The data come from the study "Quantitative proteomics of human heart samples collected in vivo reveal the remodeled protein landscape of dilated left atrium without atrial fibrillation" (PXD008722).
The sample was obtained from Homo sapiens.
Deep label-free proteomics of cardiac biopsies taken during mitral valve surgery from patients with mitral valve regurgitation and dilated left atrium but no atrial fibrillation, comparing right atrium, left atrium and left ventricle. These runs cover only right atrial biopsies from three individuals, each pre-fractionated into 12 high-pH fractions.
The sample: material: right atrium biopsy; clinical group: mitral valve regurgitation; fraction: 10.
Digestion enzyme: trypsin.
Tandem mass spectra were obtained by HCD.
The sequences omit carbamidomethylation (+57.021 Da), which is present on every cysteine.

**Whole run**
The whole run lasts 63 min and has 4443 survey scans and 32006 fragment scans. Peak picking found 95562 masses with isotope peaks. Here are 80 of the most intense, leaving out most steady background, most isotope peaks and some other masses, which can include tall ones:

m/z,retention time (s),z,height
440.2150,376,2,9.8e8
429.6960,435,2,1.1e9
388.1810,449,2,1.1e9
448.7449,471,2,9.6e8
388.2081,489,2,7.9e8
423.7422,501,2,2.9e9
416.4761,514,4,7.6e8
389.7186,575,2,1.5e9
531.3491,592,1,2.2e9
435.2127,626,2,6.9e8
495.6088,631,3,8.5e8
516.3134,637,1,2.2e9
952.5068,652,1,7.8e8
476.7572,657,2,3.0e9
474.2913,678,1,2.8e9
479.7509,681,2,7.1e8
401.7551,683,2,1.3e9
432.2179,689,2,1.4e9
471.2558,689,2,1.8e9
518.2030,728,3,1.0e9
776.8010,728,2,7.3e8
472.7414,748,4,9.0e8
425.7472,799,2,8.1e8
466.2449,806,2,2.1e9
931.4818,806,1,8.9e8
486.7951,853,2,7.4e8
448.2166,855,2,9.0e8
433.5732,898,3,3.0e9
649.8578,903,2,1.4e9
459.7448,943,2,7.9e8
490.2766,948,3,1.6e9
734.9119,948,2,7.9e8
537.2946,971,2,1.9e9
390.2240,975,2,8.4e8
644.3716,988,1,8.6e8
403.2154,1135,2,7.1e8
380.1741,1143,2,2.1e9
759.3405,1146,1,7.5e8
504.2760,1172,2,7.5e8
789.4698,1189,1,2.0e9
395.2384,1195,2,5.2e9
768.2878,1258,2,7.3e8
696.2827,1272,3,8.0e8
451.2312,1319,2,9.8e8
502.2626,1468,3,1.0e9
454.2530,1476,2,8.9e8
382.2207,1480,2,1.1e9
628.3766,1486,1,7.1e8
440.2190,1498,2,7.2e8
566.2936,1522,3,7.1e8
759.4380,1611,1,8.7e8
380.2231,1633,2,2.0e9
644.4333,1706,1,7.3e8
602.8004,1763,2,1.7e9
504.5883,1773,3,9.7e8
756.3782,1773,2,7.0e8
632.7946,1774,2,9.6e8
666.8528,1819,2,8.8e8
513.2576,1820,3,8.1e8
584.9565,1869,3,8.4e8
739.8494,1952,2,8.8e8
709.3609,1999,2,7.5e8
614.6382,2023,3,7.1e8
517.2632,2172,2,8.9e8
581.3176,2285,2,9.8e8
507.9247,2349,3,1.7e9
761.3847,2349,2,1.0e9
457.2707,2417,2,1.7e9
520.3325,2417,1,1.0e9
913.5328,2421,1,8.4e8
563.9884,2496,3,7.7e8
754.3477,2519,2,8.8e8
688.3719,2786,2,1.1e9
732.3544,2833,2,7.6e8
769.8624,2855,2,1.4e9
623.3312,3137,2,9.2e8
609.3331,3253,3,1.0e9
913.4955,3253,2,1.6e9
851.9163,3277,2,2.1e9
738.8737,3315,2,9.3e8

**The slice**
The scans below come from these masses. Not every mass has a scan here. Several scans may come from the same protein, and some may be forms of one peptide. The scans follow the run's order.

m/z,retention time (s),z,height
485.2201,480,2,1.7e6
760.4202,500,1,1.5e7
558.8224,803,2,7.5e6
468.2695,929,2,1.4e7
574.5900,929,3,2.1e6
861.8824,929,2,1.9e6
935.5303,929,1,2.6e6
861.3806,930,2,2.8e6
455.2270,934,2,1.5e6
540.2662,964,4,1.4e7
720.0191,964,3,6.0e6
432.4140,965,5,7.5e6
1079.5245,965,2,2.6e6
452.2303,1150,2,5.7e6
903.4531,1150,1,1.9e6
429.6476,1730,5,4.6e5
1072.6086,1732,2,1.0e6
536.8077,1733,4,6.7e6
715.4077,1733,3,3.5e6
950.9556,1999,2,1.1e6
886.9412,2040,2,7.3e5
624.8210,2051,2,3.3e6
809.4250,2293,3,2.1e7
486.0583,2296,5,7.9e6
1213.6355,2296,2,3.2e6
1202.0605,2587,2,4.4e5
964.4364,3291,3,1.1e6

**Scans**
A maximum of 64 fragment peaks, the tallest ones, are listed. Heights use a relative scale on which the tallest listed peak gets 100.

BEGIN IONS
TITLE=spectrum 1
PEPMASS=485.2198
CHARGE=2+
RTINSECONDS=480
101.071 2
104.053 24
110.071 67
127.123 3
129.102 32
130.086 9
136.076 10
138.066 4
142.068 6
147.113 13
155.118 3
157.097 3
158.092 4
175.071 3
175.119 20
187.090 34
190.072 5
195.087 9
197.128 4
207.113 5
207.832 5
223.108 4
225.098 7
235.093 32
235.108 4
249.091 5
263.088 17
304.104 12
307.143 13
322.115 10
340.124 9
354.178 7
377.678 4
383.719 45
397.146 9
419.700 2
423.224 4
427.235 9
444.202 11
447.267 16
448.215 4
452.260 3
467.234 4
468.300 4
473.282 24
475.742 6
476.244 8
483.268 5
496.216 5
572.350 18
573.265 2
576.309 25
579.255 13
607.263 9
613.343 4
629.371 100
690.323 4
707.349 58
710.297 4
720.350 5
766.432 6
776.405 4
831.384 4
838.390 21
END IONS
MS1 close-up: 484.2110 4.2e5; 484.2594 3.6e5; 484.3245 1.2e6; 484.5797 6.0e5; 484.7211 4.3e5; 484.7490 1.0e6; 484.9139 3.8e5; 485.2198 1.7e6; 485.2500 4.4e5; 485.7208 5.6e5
Fragment assignments: 147.113 (y1 +K), 447.267 (y4 +SGR), 576.309 (y5 +Q[+0.9840]), 707.349 (y6 +M), 354.178 (y6^2), 838.390 (y7 +M), 419.700 (y7^2), 263.088 (b2 +MM), 129.102 (y1-H2O), 130.086 (y1-NH3), 690.323 (y6-NH3), 235.093 (a2), 104.053 (immonium M)
Candidate: MMMQ[+0.9840]SGRK
Est. probability: 99%
Other candidates: n/a
Protein: ADP/ATP translocase 1 (SLC25A4, P12235) (or a close relative)

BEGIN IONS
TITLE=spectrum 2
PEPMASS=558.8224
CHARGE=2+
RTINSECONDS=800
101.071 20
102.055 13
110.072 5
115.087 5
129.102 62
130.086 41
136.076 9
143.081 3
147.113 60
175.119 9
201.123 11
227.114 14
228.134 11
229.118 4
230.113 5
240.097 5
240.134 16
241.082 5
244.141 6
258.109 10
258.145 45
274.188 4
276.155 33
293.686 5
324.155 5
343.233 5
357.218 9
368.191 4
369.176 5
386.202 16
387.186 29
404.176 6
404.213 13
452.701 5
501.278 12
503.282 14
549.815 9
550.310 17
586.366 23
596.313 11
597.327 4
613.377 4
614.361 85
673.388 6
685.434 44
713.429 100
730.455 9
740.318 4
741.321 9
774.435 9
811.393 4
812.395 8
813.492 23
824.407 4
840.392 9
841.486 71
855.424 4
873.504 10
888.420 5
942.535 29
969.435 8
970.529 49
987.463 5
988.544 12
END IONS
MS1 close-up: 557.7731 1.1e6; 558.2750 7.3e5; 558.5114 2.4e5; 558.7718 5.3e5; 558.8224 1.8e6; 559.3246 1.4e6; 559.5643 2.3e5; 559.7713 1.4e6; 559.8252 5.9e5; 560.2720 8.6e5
Fragment assignments: 147.113 (y1 +K), 276.155 (y2 +E), 404.213 (y3 +Q), 503.282 (y4 +V), 673.388 (y6 +GI), 774.435 (y7 +T), 873.504 (y8 +V), 244.141 (b2 +SR), 501.278 (b5 +VTG), 614.361 (b6 +I), 713.429 (b7 +V), 357.218 (b7^2), 841.486 (b8 +Q), 970.529 (b9 +E), 129.102 (y1-H2O), 130.086 (y1-NH3), 258.145 (y2-H2O), 386.202 (y3-H2O), 387.186 (y3-NH3), 227.114 (b2-NH3), 586.366 (a6), 685.434 (a7), 813.492 (a8), 942.535 (a9), 549.815 (precursor-H2O^2), 550.310 (precursor-NH3^2), 201.123 (int VT), 228.134 (int VQ), 230.113 (int QE-CO), 240.097 (int QE-H2O), 258.109 (int QE), 101.071 (immonium Q), 102.055 (immonium E)
Candidate: SRVTGIVQEK
Est. probability: 99%
Other candidates: n/a
Protein: E3 ubiquitin-protein ligase RNF123 (RNF123, Q5XPI4)

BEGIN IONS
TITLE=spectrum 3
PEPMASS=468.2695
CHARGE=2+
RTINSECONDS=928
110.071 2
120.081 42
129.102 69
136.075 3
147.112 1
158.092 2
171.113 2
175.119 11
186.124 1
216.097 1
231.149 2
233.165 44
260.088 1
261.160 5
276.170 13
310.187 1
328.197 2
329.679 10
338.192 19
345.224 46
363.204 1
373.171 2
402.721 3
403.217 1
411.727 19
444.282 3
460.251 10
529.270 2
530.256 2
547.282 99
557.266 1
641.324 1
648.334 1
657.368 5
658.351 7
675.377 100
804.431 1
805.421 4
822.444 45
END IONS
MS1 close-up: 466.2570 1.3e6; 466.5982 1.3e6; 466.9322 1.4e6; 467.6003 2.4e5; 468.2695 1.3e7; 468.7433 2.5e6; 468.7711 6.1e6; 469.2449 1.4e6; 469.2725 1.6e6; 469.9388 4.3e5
Fragment assignments: 175.119 (y1 +R), 345.224 (y3 +GL), 460.251 (y4 +D), 547.282 (y5 +S), 675.377 (y6 +K), 338.192 (y6^2), 822.444 (y7 +F), 411.727 (y7^2), 261.160 (b2 +IF), 648.334 (b6), 158.092 (y1-NH3), 328.197 (y3-NH3), 529.270 (y5-H2O), 530.256 (y5-NH3), 657.368 (y6-H2O), 658.351 (y6-NH3), 329.679 (y6-NH3^2), 804.431 (y7-H2O), 805.421 (y7-NH3), 402.721 (y7-H2O^2), 403.217 (y7-NH3^2), 233.165 (a2), 171.113 (int GL), 260.088 (int SDG), 276.170 (int FK), 363.204 (int FKS), 373.171 (int SDGL), 120.081 (immonium F)
Candidate: IFKSDGLR
Est. probability: 99%
Other candidates: n/a
Protein: ADP/ATP translocase 1 (SLC25A4, P12235)

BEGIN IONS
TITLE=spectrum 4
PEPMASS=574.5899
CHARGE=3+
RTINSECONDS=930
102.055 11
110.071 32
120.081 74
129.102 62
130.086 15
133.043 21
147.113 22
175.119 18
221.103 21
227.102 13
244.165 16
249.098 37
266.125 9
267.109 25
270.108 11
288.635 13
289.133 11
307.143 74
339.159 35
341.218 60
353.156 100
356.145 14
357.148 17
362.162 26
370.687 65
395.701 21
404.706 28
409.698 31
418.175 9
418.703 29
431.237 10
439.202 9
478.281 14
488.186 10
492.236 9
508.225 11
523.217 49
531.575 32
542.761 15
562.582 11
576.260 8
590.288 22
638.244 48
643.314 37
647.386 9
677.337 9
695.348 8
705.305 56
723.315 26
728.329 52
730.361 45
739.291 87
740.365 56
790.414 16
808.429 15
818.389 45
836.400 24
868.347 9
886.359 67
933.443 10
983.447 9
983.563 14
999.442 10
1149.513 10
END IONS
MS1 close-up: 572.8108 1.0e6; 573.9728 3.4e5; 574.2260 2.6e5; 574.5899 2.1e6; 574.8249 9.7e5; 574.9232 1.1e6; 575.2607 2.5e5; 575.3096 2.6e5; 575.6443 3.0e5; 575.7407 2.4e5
Fragment assignments: 147.113 (y1 +K), 307.143 (y2 +C), 523.217 (y4 +SE), 638.244 (y5 +D), 739.291 (y6 +T), 886.359 (y7 +F), 999.442 (y8 +L), 728.329 (y12^2), 531.575 (y13^3 +H), 267.109 (b2 +EH), 723.315 (b6), 362.162 (b6^2), 836.400 (b7 +L), 418.703 (b7^2), 492.236 (b8^2 +F), 542.761 (b9^2 +T), 129.102 (y1-H2O), 130.086 (y1-NH3), 289.133 (y2-H2O), 418.175 (y3-H2O), 868.347 (y7-H2O), 249.098 (b2-H2O), 576.260 (b5-H2O), 288.635 (b5-H2O^2), 705.305 (b6-H2O), 353.156 (b6-H2O^2), 818.389 (b7-H2O), 409.698 (b7-H2O^2), 102.055 (a1), 110.071 (immonium H), 120.081 (immonium F), 133.043 (immonium C(cam))
Candidate: EHGRNELFTDSECK
Est. probability: 99%
Other candidates: n/a
Protein: Malonyl-CoA decarboxylase, mitochondrial (MLYCD, O95822)

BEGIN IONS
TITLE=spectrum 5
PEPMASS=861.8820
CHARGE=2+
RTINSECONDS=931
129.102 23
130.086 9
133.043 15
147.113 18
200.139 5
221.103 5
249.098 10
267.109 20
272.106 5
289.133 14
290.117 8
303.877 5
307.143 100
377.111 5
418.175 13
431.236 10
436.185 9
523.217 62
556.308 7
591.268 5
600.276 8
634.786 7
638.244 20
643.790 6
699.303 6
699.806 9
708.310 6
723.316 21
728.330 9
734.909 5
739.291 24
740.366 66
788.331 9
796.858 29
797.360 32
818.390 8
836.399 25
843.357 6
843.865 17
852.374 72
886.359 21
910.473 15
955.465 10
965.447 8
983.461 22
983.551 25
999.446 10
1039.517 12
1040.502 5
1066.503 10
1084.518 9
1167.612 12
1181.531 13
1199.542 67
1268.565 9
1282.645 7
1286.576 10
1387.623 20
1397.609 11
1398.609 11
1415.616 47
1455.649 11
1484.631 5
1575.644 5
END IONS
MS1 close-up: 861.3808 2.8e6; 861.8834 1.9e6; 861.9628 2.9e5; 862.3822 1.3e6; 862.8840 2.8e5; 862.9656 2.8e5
Fragment assignments: 147.113 (y1 +K), 307.143 (y2 +C), 436.185 (y3 +E), 523.217 (y4 +S), 638.244 (y5 +D), 739.291 (y6 +T), 886.359 (y7 +F), 999.446 (y8 +L), 1455.649 (y12), 728.330 (y12^2), 796.858 (y13^2 +H), 267.109 (b2 +EH), 723.316 (b6), 836.399 (b7 +L), 983.461 (b8 +F), 1084.518 (b9 +T), 1199.542 (b10 +D), 600.276 (b10^2), 1286.576 (b11 +S), 643.790 (b11^2), 1415.616 (b12 +E), 708.310 (b12^2), 1575.644 (b13 +C), 788.331 (b13^2), 129.102 (y1-H2O), 130.086 (y1-NH3), 289.133 (y2-H2O), 290.117 (y2-NH3), 418.175 (y3-H2O), 249.098 (b2-H2O), 818.390 (b7-H2O), 1066.503 (b9-H2O), 1181.531 (b10-H2O), 591.268 (b10-H2O^2), 1268.565 (b11-H2O), 634.786 (b11-H2O^2), 1397.609 (b12-H2O), 699.303 (b12-H2O^2), 1387.623 (a12), 852.374 (precursor-H2O^2), 377.111 (int SEC), 133.043 (immonium C(cam)), 699.806 (b12-H2O^2+i), 797.360 (y13^2+i), 1398.609 (b12-H2O+i)
Candidate: EHGRNELFTDSECK isolated at M+1
Est. probability: 99%
Other candidates: n/a
Protein: Malonyl-CoA decarboxylase, mitochondrial (MLYCD, O95822)

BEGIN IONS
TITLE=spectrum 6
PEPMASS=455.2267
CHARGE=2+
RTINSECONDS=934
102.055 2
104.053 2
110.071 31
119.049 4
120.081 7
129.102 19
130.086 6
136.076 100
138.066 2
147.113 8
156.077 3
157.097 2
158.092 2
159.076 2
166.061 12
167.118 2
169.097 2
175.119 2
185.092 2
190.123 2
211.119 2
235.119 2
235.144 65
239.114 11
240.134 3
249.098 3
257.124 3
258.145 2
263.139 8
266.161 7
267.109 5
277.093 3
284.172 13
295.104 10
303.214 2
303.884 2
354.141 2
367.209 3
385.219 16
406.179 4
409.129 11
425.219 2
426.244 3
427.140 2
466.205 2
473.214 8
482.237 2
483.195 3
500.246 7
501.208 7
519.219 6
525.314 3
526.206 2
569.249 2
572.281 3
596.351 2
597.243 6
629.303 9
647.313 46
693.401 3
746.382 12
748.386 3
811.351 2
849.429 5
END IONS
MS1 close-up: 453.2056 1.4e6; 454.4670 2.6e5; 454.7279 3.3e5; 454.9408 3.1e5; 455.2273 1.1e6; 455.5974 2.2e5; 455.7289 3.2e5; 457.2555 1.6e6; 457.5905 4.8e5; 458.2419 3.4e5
Fragment assignments: 147.113 (y1 +K), 284.172 (y2 +H), 385.219 (y3 +T), 500.246 (y4 +D), 647.313 (y5 +F), 746.382 (y6 +V), 263.139 (b2 +YV), 129.102 (y1-H2O), 130.086 (y1-NH3), 266.161 (y2-H2O), 367.209 (y3-H2O), 482.237 (y4-H2O), 629.303 (y5-H2O), 235.144 (a2), 211.119 (int TH-CO), 239.114 (int TH), 354.141 (int DTH), 501.208 (int FDTH), 110.071 (immonium H), 120.081 (immonium F), 136.076 (immonium Y)
Candidate: YVFDTHK
Est. probability: 99%
Other candidates: n/a
Protein: Selenocysteine-specific elongation factor (EEFSEC, P57772)

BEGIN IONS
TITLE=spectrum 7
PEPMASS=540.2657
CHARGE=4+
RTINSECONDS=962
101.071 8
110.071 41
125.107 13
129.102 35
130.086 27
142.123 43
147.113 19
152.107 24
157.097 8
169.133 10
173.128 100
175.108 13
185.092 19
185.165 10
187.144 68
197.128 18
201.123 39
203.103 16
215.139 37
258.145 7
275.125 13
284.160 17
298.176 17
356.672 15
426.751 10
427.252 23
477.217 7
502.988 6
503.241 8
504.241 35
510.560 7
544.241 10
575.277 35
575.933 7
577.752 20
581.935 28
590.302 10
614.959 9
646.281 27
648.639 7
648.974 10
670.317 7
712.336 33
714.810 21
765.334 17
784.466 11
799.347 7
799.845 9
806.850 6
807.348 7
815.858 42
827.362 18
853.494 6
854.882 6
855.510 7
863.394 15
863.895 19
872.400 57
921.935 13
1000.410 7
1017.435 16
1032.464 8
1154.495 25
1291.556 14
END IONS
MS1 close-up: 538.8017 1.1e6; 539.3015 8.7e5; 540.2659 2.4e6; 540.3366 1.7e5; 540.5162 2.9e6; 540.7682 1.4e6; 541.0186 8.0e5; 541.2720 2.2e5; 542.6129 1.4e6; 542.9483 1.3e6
Fragment assignments: 147.113 (y1 +K), 504.241 (y5), 575.277 (y6 +A), 712.336 (y7 +H), 356.672 (y7^2), 827.362 (y8 +D), 1017.435 (y9 +W[+3.9949]), 1154.495 (y10 +H), 577.752 (y10^2), 1291.556 (y11 +H), 646.281 (y11^2), 714.810 (y12^2 +H), 765.334 (y13^2 +T), 510.560 (y13^3), 815.858 (y14^2 +T), 544.241 (y14^3), 872.400 (y15^2 +L), 581.935 (y15^3), 921.935 (y16^2 +V), 614.959 (y16^3), 648.639 (y17^3 +T), 215.139 (b2 +LT), 129.102 (y1-H2O), 130.086 (y1-NH3), 258.145 (y2-H2O), 1000.410 (y9-NH3), 806.850 (y14-H2O^2), 807.348 (y14-NH3^2), 863.394 (y15-H2O^2), 863.895 (y15-NH3^2), 197.128 (b2-H2O), 298.176 (b3-H2O), 187.144 (a2), 173.128 (int TV-CO), 175.108 (int TT-CO), 185.092 (int TT-H2O), 201.123 (int TV), 203.103 (int TT), 275.125 (int HH), 477.217 (int TTHH), 110.071 (immonium H), 648.974 (y17^3+i)
Candidate: LTTVLTTHHHW[+3.9949]DHAGGNEK
Est. probability: 90%
Other candidates: n/a
Protein: Hydroxyacylglutathione hydrolase, mitochondrial (HAGH, Q16775)

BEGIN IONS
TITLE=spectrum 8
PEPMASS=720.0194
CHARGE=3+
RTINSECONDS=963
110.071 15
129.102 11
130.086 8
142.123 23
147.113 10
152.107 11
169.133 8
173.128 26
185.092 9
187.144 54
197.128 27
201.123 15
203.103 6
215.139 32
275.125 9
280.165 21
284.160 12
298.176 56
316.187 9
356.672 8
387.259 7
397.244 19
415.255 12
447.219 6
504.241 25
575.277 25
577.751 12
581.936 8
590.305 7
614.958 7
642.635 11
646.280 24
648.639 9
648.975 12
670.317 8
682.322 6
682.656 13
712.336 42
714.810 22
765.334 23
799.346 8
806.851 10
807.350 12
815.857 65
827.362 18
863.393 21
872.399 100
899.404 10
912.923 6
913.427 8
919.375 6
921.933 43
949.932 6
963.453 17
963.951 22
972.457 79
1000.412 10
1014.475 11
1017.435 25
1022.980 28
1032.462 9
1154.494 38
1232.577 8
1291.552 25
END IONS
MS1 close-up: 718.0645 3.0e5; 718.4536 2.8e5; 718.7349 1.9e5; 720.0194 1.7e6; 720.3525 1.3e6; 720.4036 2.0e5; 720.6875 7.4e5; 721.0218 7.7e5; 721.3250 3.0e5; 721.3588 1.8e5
Same neutral mass as scan 7, at another charge and at about the same time. The peaks in common include scan 7's y11^2, y12^2, y13^2, y14^2, y15^2, y16^2, y16^3 and y17^3.
Fragment assignments: 147.113 (y1 +K), 447.219 (y4 +GNE), 504.241 (y5 +G), 575.277 (y6 +A), 712.336 (y7 +H), 356.672 (y7^2), 827.362 (y8 +D), 1017.435 (y9 +W[+3.9949]), 1154.494 (y10 +H), 577.751 (y10^2), 1291.552 (y11 +H), 646.280 (y11^2), 714.810 (y12^2 +H), 765.334 (y13^2 +T), 815.857 (y14^2 +T), 872.399 (y15^2 +L), 921.933 (y16^2 +V), 614.958 (y16^3), 972.457 (y17^2 +T), 648.639 (y17^3), 1022.980 (y18^2 +T), 682.322 (y18^3), 215.139 (b2 +LT), 316.187 (b3 +T), 415.255 (b4 +V), 129.102 (y1-H2O), 130.086 (y1-NH3), 1000.412 (y9-NH3), 806.851 (y14-H2O^2), 807.350 (y14-NH3^2), 863.393 (y15-H2O^2), 912.923 (y16-H2O^2), 913.427 (y16-NH3^2), 963.453 (y17-H2O^2), 963.951 (y17-NH3^2), 1014.475 (y18-NH3^2), 197.128 (b2-H2O), 298.176 (b3-H2O), 397.244 (b4-H2O), 187.144 (a2), 387.259 (a4), 173.128 (int TV-CO), 185.092 (int TT-H2O), 201.123 (int TV), 203.103 (int TT), 275.125 (int HH), 110.071 (immonium H), 648.975 (y17^3+i), 682.656 (y18^3+i)
Candidate: LTTVLTTHHHW[+3.9949]DHAGGNEK
Est. probability: 90%
Other candidates: n/a
Protein: Hydroxyacylglutathione hydrolase, mitochondrial (HAGH, Q16775)

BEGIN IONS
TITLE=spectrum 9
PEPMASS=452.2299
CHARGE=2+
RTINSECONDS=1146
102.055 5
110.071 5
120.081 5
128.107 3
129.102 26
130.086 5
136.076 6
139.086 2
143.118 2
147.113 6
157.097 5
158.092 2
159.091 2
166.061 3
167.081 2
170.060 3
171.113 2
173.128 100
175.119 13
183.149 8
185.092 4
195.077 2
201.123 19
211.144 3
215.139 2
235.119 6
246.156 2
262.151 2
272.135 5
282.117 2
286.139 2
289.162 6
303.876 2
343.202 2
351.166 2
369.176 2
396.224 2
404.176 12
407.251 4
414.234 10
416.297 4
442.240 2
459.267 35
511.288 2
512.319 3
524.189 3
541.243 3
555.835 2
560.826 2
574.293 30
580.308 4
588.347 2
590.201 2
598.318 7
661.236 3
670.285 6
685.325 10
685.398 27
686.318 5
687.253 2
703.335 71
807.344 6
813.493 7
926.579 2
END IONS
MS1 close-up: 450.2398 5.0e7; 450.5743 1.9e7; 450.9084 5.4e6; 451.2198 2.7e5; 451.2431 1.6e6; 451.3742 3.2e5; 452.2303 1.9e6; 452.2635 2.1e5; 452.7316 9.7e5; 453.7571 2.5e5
Fragment assignments: 175.119 (y1 +R), 289.162 (y2 +N), 459.267 (y4 +GL), 574.293 (y5 +D), 703.335 (y6 +E), 201.123 (b2 +SL), 158.092 (y1-NH3), 272.135 (y2-NH3), 442.240 (y4-NH3), 685.325 (y6-H2O), 173.128 (a2), 143.118 (int GL-CO), 171.113 (int GL), 286.139 (int DGL), 102.055 (immonium E)
Candidate: SLEDGLNR
Est. probability: 99%
Other candidates: n/a
Protein: U8 snoRNA-decapping enzyme (NUDT16, Q96DE0) (or a close relative)

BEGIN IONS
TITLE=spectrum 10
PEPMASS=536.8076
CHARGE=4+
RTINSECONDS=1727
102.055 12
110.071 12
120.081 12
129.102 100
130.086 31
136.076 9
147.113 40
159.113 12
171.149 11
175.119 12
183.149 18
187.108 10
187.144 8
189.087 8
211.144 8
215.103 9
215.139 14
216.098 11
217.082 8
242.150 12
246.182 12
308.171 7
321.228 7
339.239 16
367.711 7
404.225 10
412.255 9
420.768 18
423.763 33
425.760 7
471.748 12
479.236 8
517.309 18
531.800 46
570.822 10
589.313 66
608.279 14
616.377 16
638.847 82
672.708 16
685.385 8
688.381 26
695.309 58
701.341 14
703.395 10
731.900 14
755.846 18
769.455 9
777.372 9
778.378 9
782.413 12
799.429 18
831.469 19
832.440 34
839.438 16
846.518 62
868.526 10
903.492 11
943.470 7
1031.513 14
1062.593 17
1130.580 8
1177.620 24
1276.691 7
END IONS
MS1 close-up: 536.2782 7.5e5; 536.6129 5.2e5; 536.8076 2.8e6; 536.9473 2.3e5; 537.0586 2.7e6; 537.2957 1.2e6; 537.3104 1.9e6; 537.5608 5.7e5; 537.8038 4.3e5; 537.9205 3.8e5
Fragment assignments: 147.113 (y1 +K), 246.182 (y2 +V), 846.518 (y7), 423.763 (y7^2), 1062.593 (y9 +SE), 531.800 (y9^2), 1177.620 (y10 +D), 589.313 (y10^2), 1276.691 (y11 +V), 638.847 (y11^2), 688.381 (y12^2 +V), 731.900 (y13^2 +S), 839.438 (y15^2 +NT), 903.492 (y16^2 +K), 672.708 (y18^3 +PL), 339.239 (b3 +KPL), 769.455 (b7), 868.526 (b8 +V), 129.102 (y1-H2O), 130.086 (y1-NH3), 321.228 (b3-H2O), 425.760 (b8-H2O^2), 159.113 (int SV-CO), 183.149 (int PL-CO), 187.108 (int SV), 189.087 (int TS), 211.144 (int PL), 215.103 (int VD), 216.098 (int NT), 217.082 (int SE), 102.055 (immonium E), 120.081 (immonium F)
Candidate: KPLKNTSVVDSEPVRFTVK
Est. probability: 99%
Other candidates: n/a
Protein: Nexilin (NEXN, Q0ZGT2)
Further peaks fit a co-eluting peptide: ELSQVLTQR/2 at m/z 537.30, with 175.119 (y1), 404.225 (y3), 517.309 (y4), 616.377 (y5), 831.469 (y7)

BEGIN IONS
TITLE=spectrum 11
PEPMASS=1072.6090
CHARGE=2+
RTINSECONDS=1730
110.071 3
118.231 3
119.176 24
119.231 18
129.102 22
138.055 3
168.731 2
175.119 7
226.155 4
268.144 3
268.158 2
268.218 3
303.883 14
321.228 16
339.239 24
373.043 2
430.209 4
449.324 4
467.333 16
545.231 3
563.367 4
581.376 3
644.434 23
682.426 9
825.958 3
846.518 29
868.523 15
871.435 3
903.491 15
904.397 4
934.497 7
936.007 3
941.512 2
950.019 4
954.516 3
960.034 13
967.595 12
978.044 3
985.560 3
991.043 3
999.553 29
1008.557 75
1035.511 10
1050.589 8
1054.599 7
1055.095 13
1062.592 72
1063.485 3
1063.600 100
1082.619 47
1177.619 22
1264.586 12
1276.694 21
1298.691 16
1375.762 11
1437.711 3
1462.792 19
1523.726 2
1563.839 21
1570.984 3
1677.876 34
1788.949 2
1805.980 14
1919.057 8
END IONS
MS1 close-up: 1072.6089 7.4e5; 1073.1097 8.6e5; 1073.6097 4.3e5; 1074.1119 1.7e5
Same neutral mass as scan 10, at another charge and at about the same time. Recurring here: scan 10's b3, b8, y7, y9, y10, y11 and y16^2.
Fragment assignments: 846.518 (y7), 1062.592 (y9 +SE), 1177.619 (y10 +D), 1276.694 (y11 +V), 1375.762 (y12 +V), 1462.792 (y13 +S), 1563.839 (y14 +T), 1677.876 (y15 +N), 1805.980 (y16 +K), 903.491 (y16^2), 1919.057 (y17 +L), 960.034 (y17^2), 1008.557 (y18^2 +P), 226.155 (b2 +KP), 339.239 (b3 +L), 467.333 (b4 +K), 581.376 (b5 +N), 682.426 (b6 +T), 868.523 (b8 +SV), 967.595 (b9 +V), 1082.619 (b10 +D), 1298.691 (b12 +SE), 825.958 (b15^2 +PVR), 950.019 (b17^2 +FT), 999.553 (b18^2 +V), 129.102 (y1-H2O), 1788.949 (y16-NH3), 321.228 (b3-H2O), 449.324 (b4-H2O), 563.367 (b5-H2O), 941.512 (b17-NH3^2), 991.043 (b18-NH3^2), 1063.600 (precursor-H2O^2)
Candidate: KPLKNTSVVDSEPVRFTVK
Est. probability: 99%
Other candidates: n/a
Protein: Nexilin (NEXN, Q0ZGT2)

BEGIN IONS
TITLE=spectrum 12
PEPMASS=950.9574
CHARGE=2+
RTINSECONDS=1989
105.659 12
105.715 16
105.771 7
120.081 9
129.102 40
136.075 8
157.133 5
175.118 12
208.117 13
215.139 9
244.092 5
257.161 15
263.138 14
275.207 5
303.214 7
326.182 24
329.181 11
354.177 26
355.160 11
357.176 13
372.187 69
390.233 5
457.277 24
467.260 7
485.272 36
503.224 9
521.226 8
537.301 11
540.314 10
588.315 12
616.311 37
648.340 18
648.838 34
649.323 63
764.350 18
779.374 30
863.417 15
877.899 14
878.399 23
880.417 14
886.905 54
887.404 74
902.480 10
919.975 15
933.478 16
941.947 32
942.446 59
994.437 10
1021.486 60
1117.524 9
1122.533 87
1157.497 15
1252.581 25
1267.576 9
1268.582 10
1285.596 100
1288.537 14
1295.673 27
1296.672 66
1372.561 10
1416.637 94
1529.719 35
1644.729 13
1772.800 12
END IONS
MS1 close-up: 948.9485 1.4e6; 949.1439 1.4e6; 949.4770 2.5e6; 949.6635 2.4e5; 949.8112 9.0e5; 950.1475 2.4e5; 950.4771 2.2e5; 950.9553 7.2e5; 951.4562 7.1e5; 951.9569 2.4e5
Fragment assignments: 303.214 (y2 +RK), 649.323 (y4 +CW), 764.350 (y5 +D), 863.417 (y6 +V), 1021.486 (y8 +GT), 1122.533 (y9 +T), 1285.596 (y10 +Y), 1416.637 (y11 +M), 1529.719 (y12 +I), 1772.800 (y15 +GAD), 886.905 (y15^2), 257.161 (b3 +KGA), 372.187 (b4 +D), 485.272 (b5 +I), 616.311 (b6 +M), 779.374 (b7 +Y), 880.417 (b8 +T), 1252.581 (b12), 877.899 (b15^2 +CWR), 129.102 (y1-H2O), 1267.576 (y10-H2O), 878.399 (y15-NH3^2), 354.177 (b4-H2O), 355.160 (b4-NH3), 467.260 (b5-H2O), 457.277 (a5), 588.315 (a6), 941.947 (precursor-H2O^2), 942.446 (precursor-NH3^2), 244.092 (int GAD), 357.176 (int GADI), 136.075 (immonium Y), 887.404 (y15^2+i), 1268.582 (y10-H2O+i)
Candidate: KGADIMYTGTVDCWRK
Est. probability: 99%
Other candidates: n/a
Protein: ADP/ATP translocase 1 (SLC25A4, P12235) (or a close relative)

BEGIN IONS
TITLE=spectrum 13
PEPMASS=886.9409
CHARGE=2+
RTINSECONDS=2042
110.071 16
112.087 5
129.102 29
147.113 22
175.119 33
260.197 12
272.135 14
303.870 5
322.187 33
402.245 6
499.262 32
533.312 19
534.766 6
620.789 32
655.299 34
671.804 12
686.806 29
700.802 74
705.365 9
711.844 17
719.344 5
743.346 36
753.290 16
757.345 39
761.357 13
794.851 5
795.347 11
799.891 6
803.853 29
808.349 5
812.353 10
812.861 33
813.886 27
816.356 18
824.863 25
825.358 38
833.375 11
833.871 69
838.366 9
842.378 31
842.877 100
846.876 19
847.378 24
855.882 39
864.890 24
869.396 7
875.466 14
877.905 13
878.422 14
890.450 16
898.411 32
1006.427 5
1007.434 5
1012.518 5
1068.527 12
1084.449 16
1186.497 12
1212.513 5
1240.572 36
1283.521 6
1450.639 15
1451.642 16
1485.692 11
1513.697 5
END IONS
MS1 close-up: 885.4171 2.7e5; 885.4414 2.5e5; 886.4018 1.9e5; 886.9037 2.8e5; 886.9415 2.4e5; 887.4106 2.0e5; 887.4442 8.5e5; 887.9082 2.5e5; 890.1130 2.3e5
Fragment assignments: 147.113 (y1 +K), 260.197 (y2 +I), 533.312 (y4 +CI), 705.365 (y6 +GD), 875.466 (y8 +GL), 1012.518 (y9 +H), 761.357 (b7), 898.411 (b8 +H), 1068.527 (b10 +GL), 534.766 (b10^2), 1240.572 (b12 +GD), 620.789 (b12^2), 700.802 (b13^2 +C), 1513.697 (b14 +I), 757.345 (b14^2), 813.886 (b15^2 +I), 129.102 (y1-H2O), 743.346 (b7-H2O), 1485.692 (a14), 878.422 (precursor-NH3^2), 110.071 (immonium H), 112.087 (immonium R-NH3)
Candidate: GAAQ[+0.9840]REFHGLGDCIIK
Est. probability: 80%
Other candidates: none of these (confidence 20%)
Protein: ADP/ATP translocase 1 (SLC25A4, P12235), if the peptide is right

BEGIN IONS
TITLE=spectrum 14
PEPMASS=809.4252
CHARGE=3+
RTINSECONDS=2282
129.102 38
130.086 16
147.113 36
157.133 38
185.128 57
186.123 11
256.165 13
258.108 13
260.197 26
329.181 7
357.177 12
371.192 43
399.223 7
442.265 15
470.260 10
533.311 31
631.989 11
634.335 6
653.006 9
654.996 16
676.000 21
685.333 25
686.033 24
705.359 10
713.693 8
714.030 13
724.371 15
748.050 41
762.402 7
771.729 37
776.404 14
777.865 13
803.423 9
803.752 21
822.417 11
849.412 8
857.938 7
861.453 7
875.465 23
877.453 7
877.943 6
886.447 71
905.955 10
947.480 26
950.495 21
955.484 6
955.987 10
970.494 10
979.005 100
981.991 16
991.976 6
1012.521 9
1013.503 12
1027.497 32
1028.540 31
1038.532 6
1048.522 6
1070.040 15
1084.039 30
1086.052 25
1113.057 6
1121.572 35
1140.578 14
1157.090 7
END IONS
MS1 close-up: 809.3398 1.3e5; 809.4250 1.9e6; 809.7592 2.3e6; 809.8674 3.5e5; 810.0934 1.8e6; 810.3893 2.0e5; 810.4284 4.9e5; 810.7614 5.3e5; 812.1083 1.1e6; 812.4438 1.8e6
Fragment assignments: 147.113 (y1 +K), 260.197 (y2 +I), 533.311 (y4 +CI), 705.359 (y6 +GD), 875.465 (y8 +GL), 1012.521 (y9 +H), 822.417 (y14^2), 857.938 (y15^2 +A), 886.447 (y16^2 +G), 950.495 (y17^2 +K), 979.005 (y18^2 +G), 1028.540 (y19^2 +V), 1086.052 (y20^2 +D), 724.371 (y20^3), 1121.572 (y21^2 +A), 748.050 (y21^3), 1157.090 (y22^2 +A), 771.729 (y22^3), 185.128 (b2 +LA), 256.165 (b3 +A), 371.192 (b4 +D), 470.260 (b5 +V), 634.335 (b13^2), 776.404 (b15^2 +FH), 861.453 (b17^2 +GL), 947.480 (b19^2 +GD), 1027.497 (b20^2 +C), 1084.039 (b21^2 +I), 1140.578 (b22^2 +I), 129.102 (y1-H2O), 130.086 (y1-NH3), 970.494 (y18-NH3^2), 1113.057 (y21-NH3^2), 157.133 (a2), 442.265 (a5), 803.423 (precursor-H2O^3), 803.752 (precursor-NH3^3), 186.123 (int GK), 258.108 (int AAD), 357.177 (int AADV)
Candidate: LAADVGKGAAQREFHGLGDCIIK
Est. probability: 99%
Other candidates: n/a
Protein: ADP/ATP translocase 1 (SLC25A4, P12235)

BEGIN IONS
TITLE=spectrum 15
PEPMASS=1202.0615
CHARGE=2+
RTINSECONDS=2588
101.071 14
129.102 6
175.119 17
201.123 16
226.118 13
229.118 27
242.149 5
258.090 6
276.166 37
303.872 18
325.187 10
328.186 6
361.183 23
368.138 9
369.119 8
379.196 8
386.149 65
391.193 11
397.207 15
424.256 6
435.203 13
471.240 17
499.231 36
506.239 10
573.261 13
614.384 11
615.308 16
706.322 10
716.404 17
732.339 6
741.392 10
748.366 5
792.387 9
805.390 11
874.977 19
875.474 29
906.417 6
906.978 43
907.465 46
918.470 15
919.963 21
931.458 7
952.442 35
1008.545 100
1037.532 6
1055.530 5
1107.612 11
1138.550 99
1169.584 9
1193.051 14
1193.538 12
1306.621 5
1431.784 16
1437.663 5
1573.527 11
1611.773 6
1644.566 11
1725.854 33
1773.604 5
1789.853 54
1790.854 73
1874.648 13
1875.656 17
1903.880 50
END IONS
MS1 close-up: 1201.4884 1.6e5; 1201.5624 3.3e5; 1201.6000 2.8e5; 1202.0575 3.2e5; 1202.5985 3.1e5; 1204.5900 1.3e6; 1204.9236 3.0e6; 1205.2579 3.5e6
Fragment assignments: 435.203 (y3 +CQK), 506.239 (y4 +A), 748.366 (y6 +EL), 918.470 (y8 +GI), 1055.530 (y9 +H), 1903.880 (y18), 952.442 (y18^2), 258.090 (b2 +CP), 386.149 (b3 +Q), 499.231 (b4 +L), 129.102 (y1-H2O), 368.138 (b3-H2O), 369.119 (b3-NH3), 471.240 (a4), 1193.051 (precursor-NH3^2), 325.187 (int LPGG), 101.071 (immonium Q)
Candidate: CPQLPGGGAQMYSHGIELACQK isolated at M+1
Est. probability: 90%
Other candidates: n/a
Protein: Hsp90 co-chaperone Cdc37-like 1 (CDC37L1, Q7L3B6)

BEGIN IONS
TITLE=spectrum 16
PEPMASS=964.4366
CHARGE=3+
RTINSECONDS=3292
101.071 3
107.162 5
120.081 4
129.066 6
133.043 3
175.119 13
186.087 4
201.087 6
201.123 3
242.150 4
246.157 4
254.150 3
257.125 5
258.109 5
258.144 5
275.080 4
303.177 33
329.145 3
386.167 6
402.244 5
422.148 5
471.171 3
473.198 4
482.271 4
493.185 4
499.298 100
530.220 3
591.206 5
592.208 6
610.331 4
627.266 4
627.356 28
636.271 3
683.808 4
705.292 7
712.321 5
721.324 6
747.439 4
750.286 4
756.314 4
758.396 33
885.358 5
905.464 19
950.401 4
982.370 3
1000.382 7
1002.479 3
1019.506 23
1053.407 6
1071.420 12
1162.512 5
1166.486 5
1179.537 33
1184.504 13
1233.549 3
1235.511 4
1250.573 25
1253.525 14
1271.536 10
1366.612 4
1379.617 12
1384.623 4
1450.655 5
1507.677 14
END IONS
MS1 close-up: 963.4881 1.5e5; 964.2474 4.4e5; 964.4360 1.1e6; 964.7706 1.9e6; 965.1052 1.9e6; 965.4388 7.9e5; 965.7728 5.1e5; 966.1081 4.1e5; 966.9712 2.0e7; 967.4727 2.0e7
Fragment assignments: 175.119 (y1 +R), 246.157 (y2 +A), 303.177 (y3 +G), 402.244 (y4 +V), 499.298 (y5 +P), 627.356 (y6 +Q), 758.396 (y7 +M), 905.464 (y8 +F), 1019.506 (y9 +N), 1179.537 (y10 +C), 1250.573 (y11 +A), 1379.617 (y12 +E), 1450.655 (y13 +A), 1507.677 (y14 +G), 129.066 (b2 +AG), 186.087 (b3 +G), 257.125 (b4 +A), 386.167 (b5 +E), 473.198 (b6 +S), 530.220 (b7 +G), 756.314 (b9 +PE), 885.358 (b10 +E), 1000.382 (b11 +D), 1071.420 (b12 +A), 1184.504 (b13 +L), 1271.536 (b14 +S), 1384.623 (b15 +L), 482.271 (y5-NH3), 610.331 (y6-NH3), 1002.479 (y9-NH3), 1162.512 (y10-NH3), 1233.549 (y11-NH3), 982.370 (b11-H2O), 1053.407 (b12-H2O), 1166.486 (b13-H2O), 1253.525 (b14-H2O), 1366.612 (b15-H2O), 101.071 (a2), 201.087 (int AE), 201.123 (int LS), 242.150 (int LGA), 254.150 (int PVG), 258.109 (int GAE), 258.144 (int SLG), 275.080 (int CN), 329.145 (int GAEA), 422.148 (int CNF), 471.171 (int PEED), 493.185 (int ACNF), 120.081 (immonium F), 133.043 (immonium C(cam))
Candidate: AGGAESGPEEDALSLGAEACNFMQPVGAR
Est. probability: 99%
Other candidates: n/a
Protein: Synaptopodin 2-like protein (SYNPO2L, Q9H987)

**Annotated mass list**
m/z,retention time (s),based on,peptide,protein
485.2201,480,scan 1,MMMQ[+0.9840]SGRK,SLC25A4 (or a close relative)
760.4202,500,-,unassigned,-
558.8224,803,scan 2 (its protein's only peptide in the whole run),SRVTGIVQEK,RNF123 (rests on one peptide)
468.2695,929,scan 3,IFKSDGLR,SLC25A4
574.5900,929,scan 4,EHGRNELFTDSECK,MLYCD
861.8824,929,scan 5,EHGRNELFTDSECK isolated at M+1,MLYCD
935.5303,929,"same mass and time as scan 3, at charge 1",IFKSDGLR,SLC25A4
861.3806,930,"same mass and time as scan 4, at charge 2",EHGRNELFTDSECK,MLYCD
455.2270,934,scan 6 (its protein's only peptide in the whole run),YVFDTHK,EEFSEC (rests on one peptide)
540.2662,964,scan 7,LTTVLTTHHHW[+3.9949]DHAGGNEK,HAGH
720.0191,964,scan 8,LTTVLTTHHHW[+3.9949]DHAGGNEK,HAGH
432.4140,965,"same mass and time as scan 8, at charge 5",LTTVLTTHHHW[+3.9949]DHAGGNEK,HAGH
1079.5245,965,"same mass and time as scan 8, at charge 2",LTTVLTTHHHW[+3.9949]DHAGGNEK,HAGH
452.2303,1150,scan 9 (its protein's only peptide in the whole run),SLEDGLNR,NUDT16 (or a close relative) (rests on one peptide)
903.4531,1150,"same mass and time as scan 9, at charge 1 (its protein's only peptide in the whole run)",SLEDGLNR,NUDT16 (or a close relative) (rests on one peptide)
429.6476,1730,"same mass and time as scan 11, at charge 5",KPLKNTSVVDSEPVRFTVK,NEXN
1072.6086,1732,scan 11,KPLKNTSVVDSEPVRFTVK,NEXN
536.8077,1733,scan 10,KPLKNTSVVDSEPVRFTVK,NEXN
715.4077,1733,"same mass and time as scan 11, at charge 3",KPLKNTSVVDSEPVRFTVK,NEXN
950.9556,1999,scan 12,KGADIMYTGTVDCWRK,SLC25A4 (or a close relative)
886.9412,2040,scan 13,GAAQ[+0.9840]REFHGLGDCIIK (uncertain),"SLC25A4, if the peptide is right"
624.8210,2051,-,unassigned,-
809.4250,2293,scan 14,LAADVGKGAAQREFHGLGDCIIK,SLC25A4
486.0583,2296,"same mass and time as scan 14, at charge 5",LAADVGKGAAQREFHGLGDCIIK,SLC25A4
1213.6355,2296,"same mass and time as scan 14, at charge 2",LAADVGKGAAQREFHGLGDCIIK,SLC25A4
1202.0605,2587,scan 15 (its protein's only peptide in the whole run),CPQLPGGGAQMYSHGIELACQK isolated at M+1,CDC37L1 (rests on one peptide)
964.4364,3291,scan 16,AGGAESGPEEDALSLGAEACNFMQPVGAR,SYNPO2L

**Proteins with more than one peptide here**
- Scans 1, 3, 12 and 14: 4 peptides of ADP/ATP translocase 1 (SLC25A4, P12235). These scans cover residues 141-171 and 238-260 of its 298 residues. 2 of the peptides could also come from a close relative. Scan 13 may belong here too.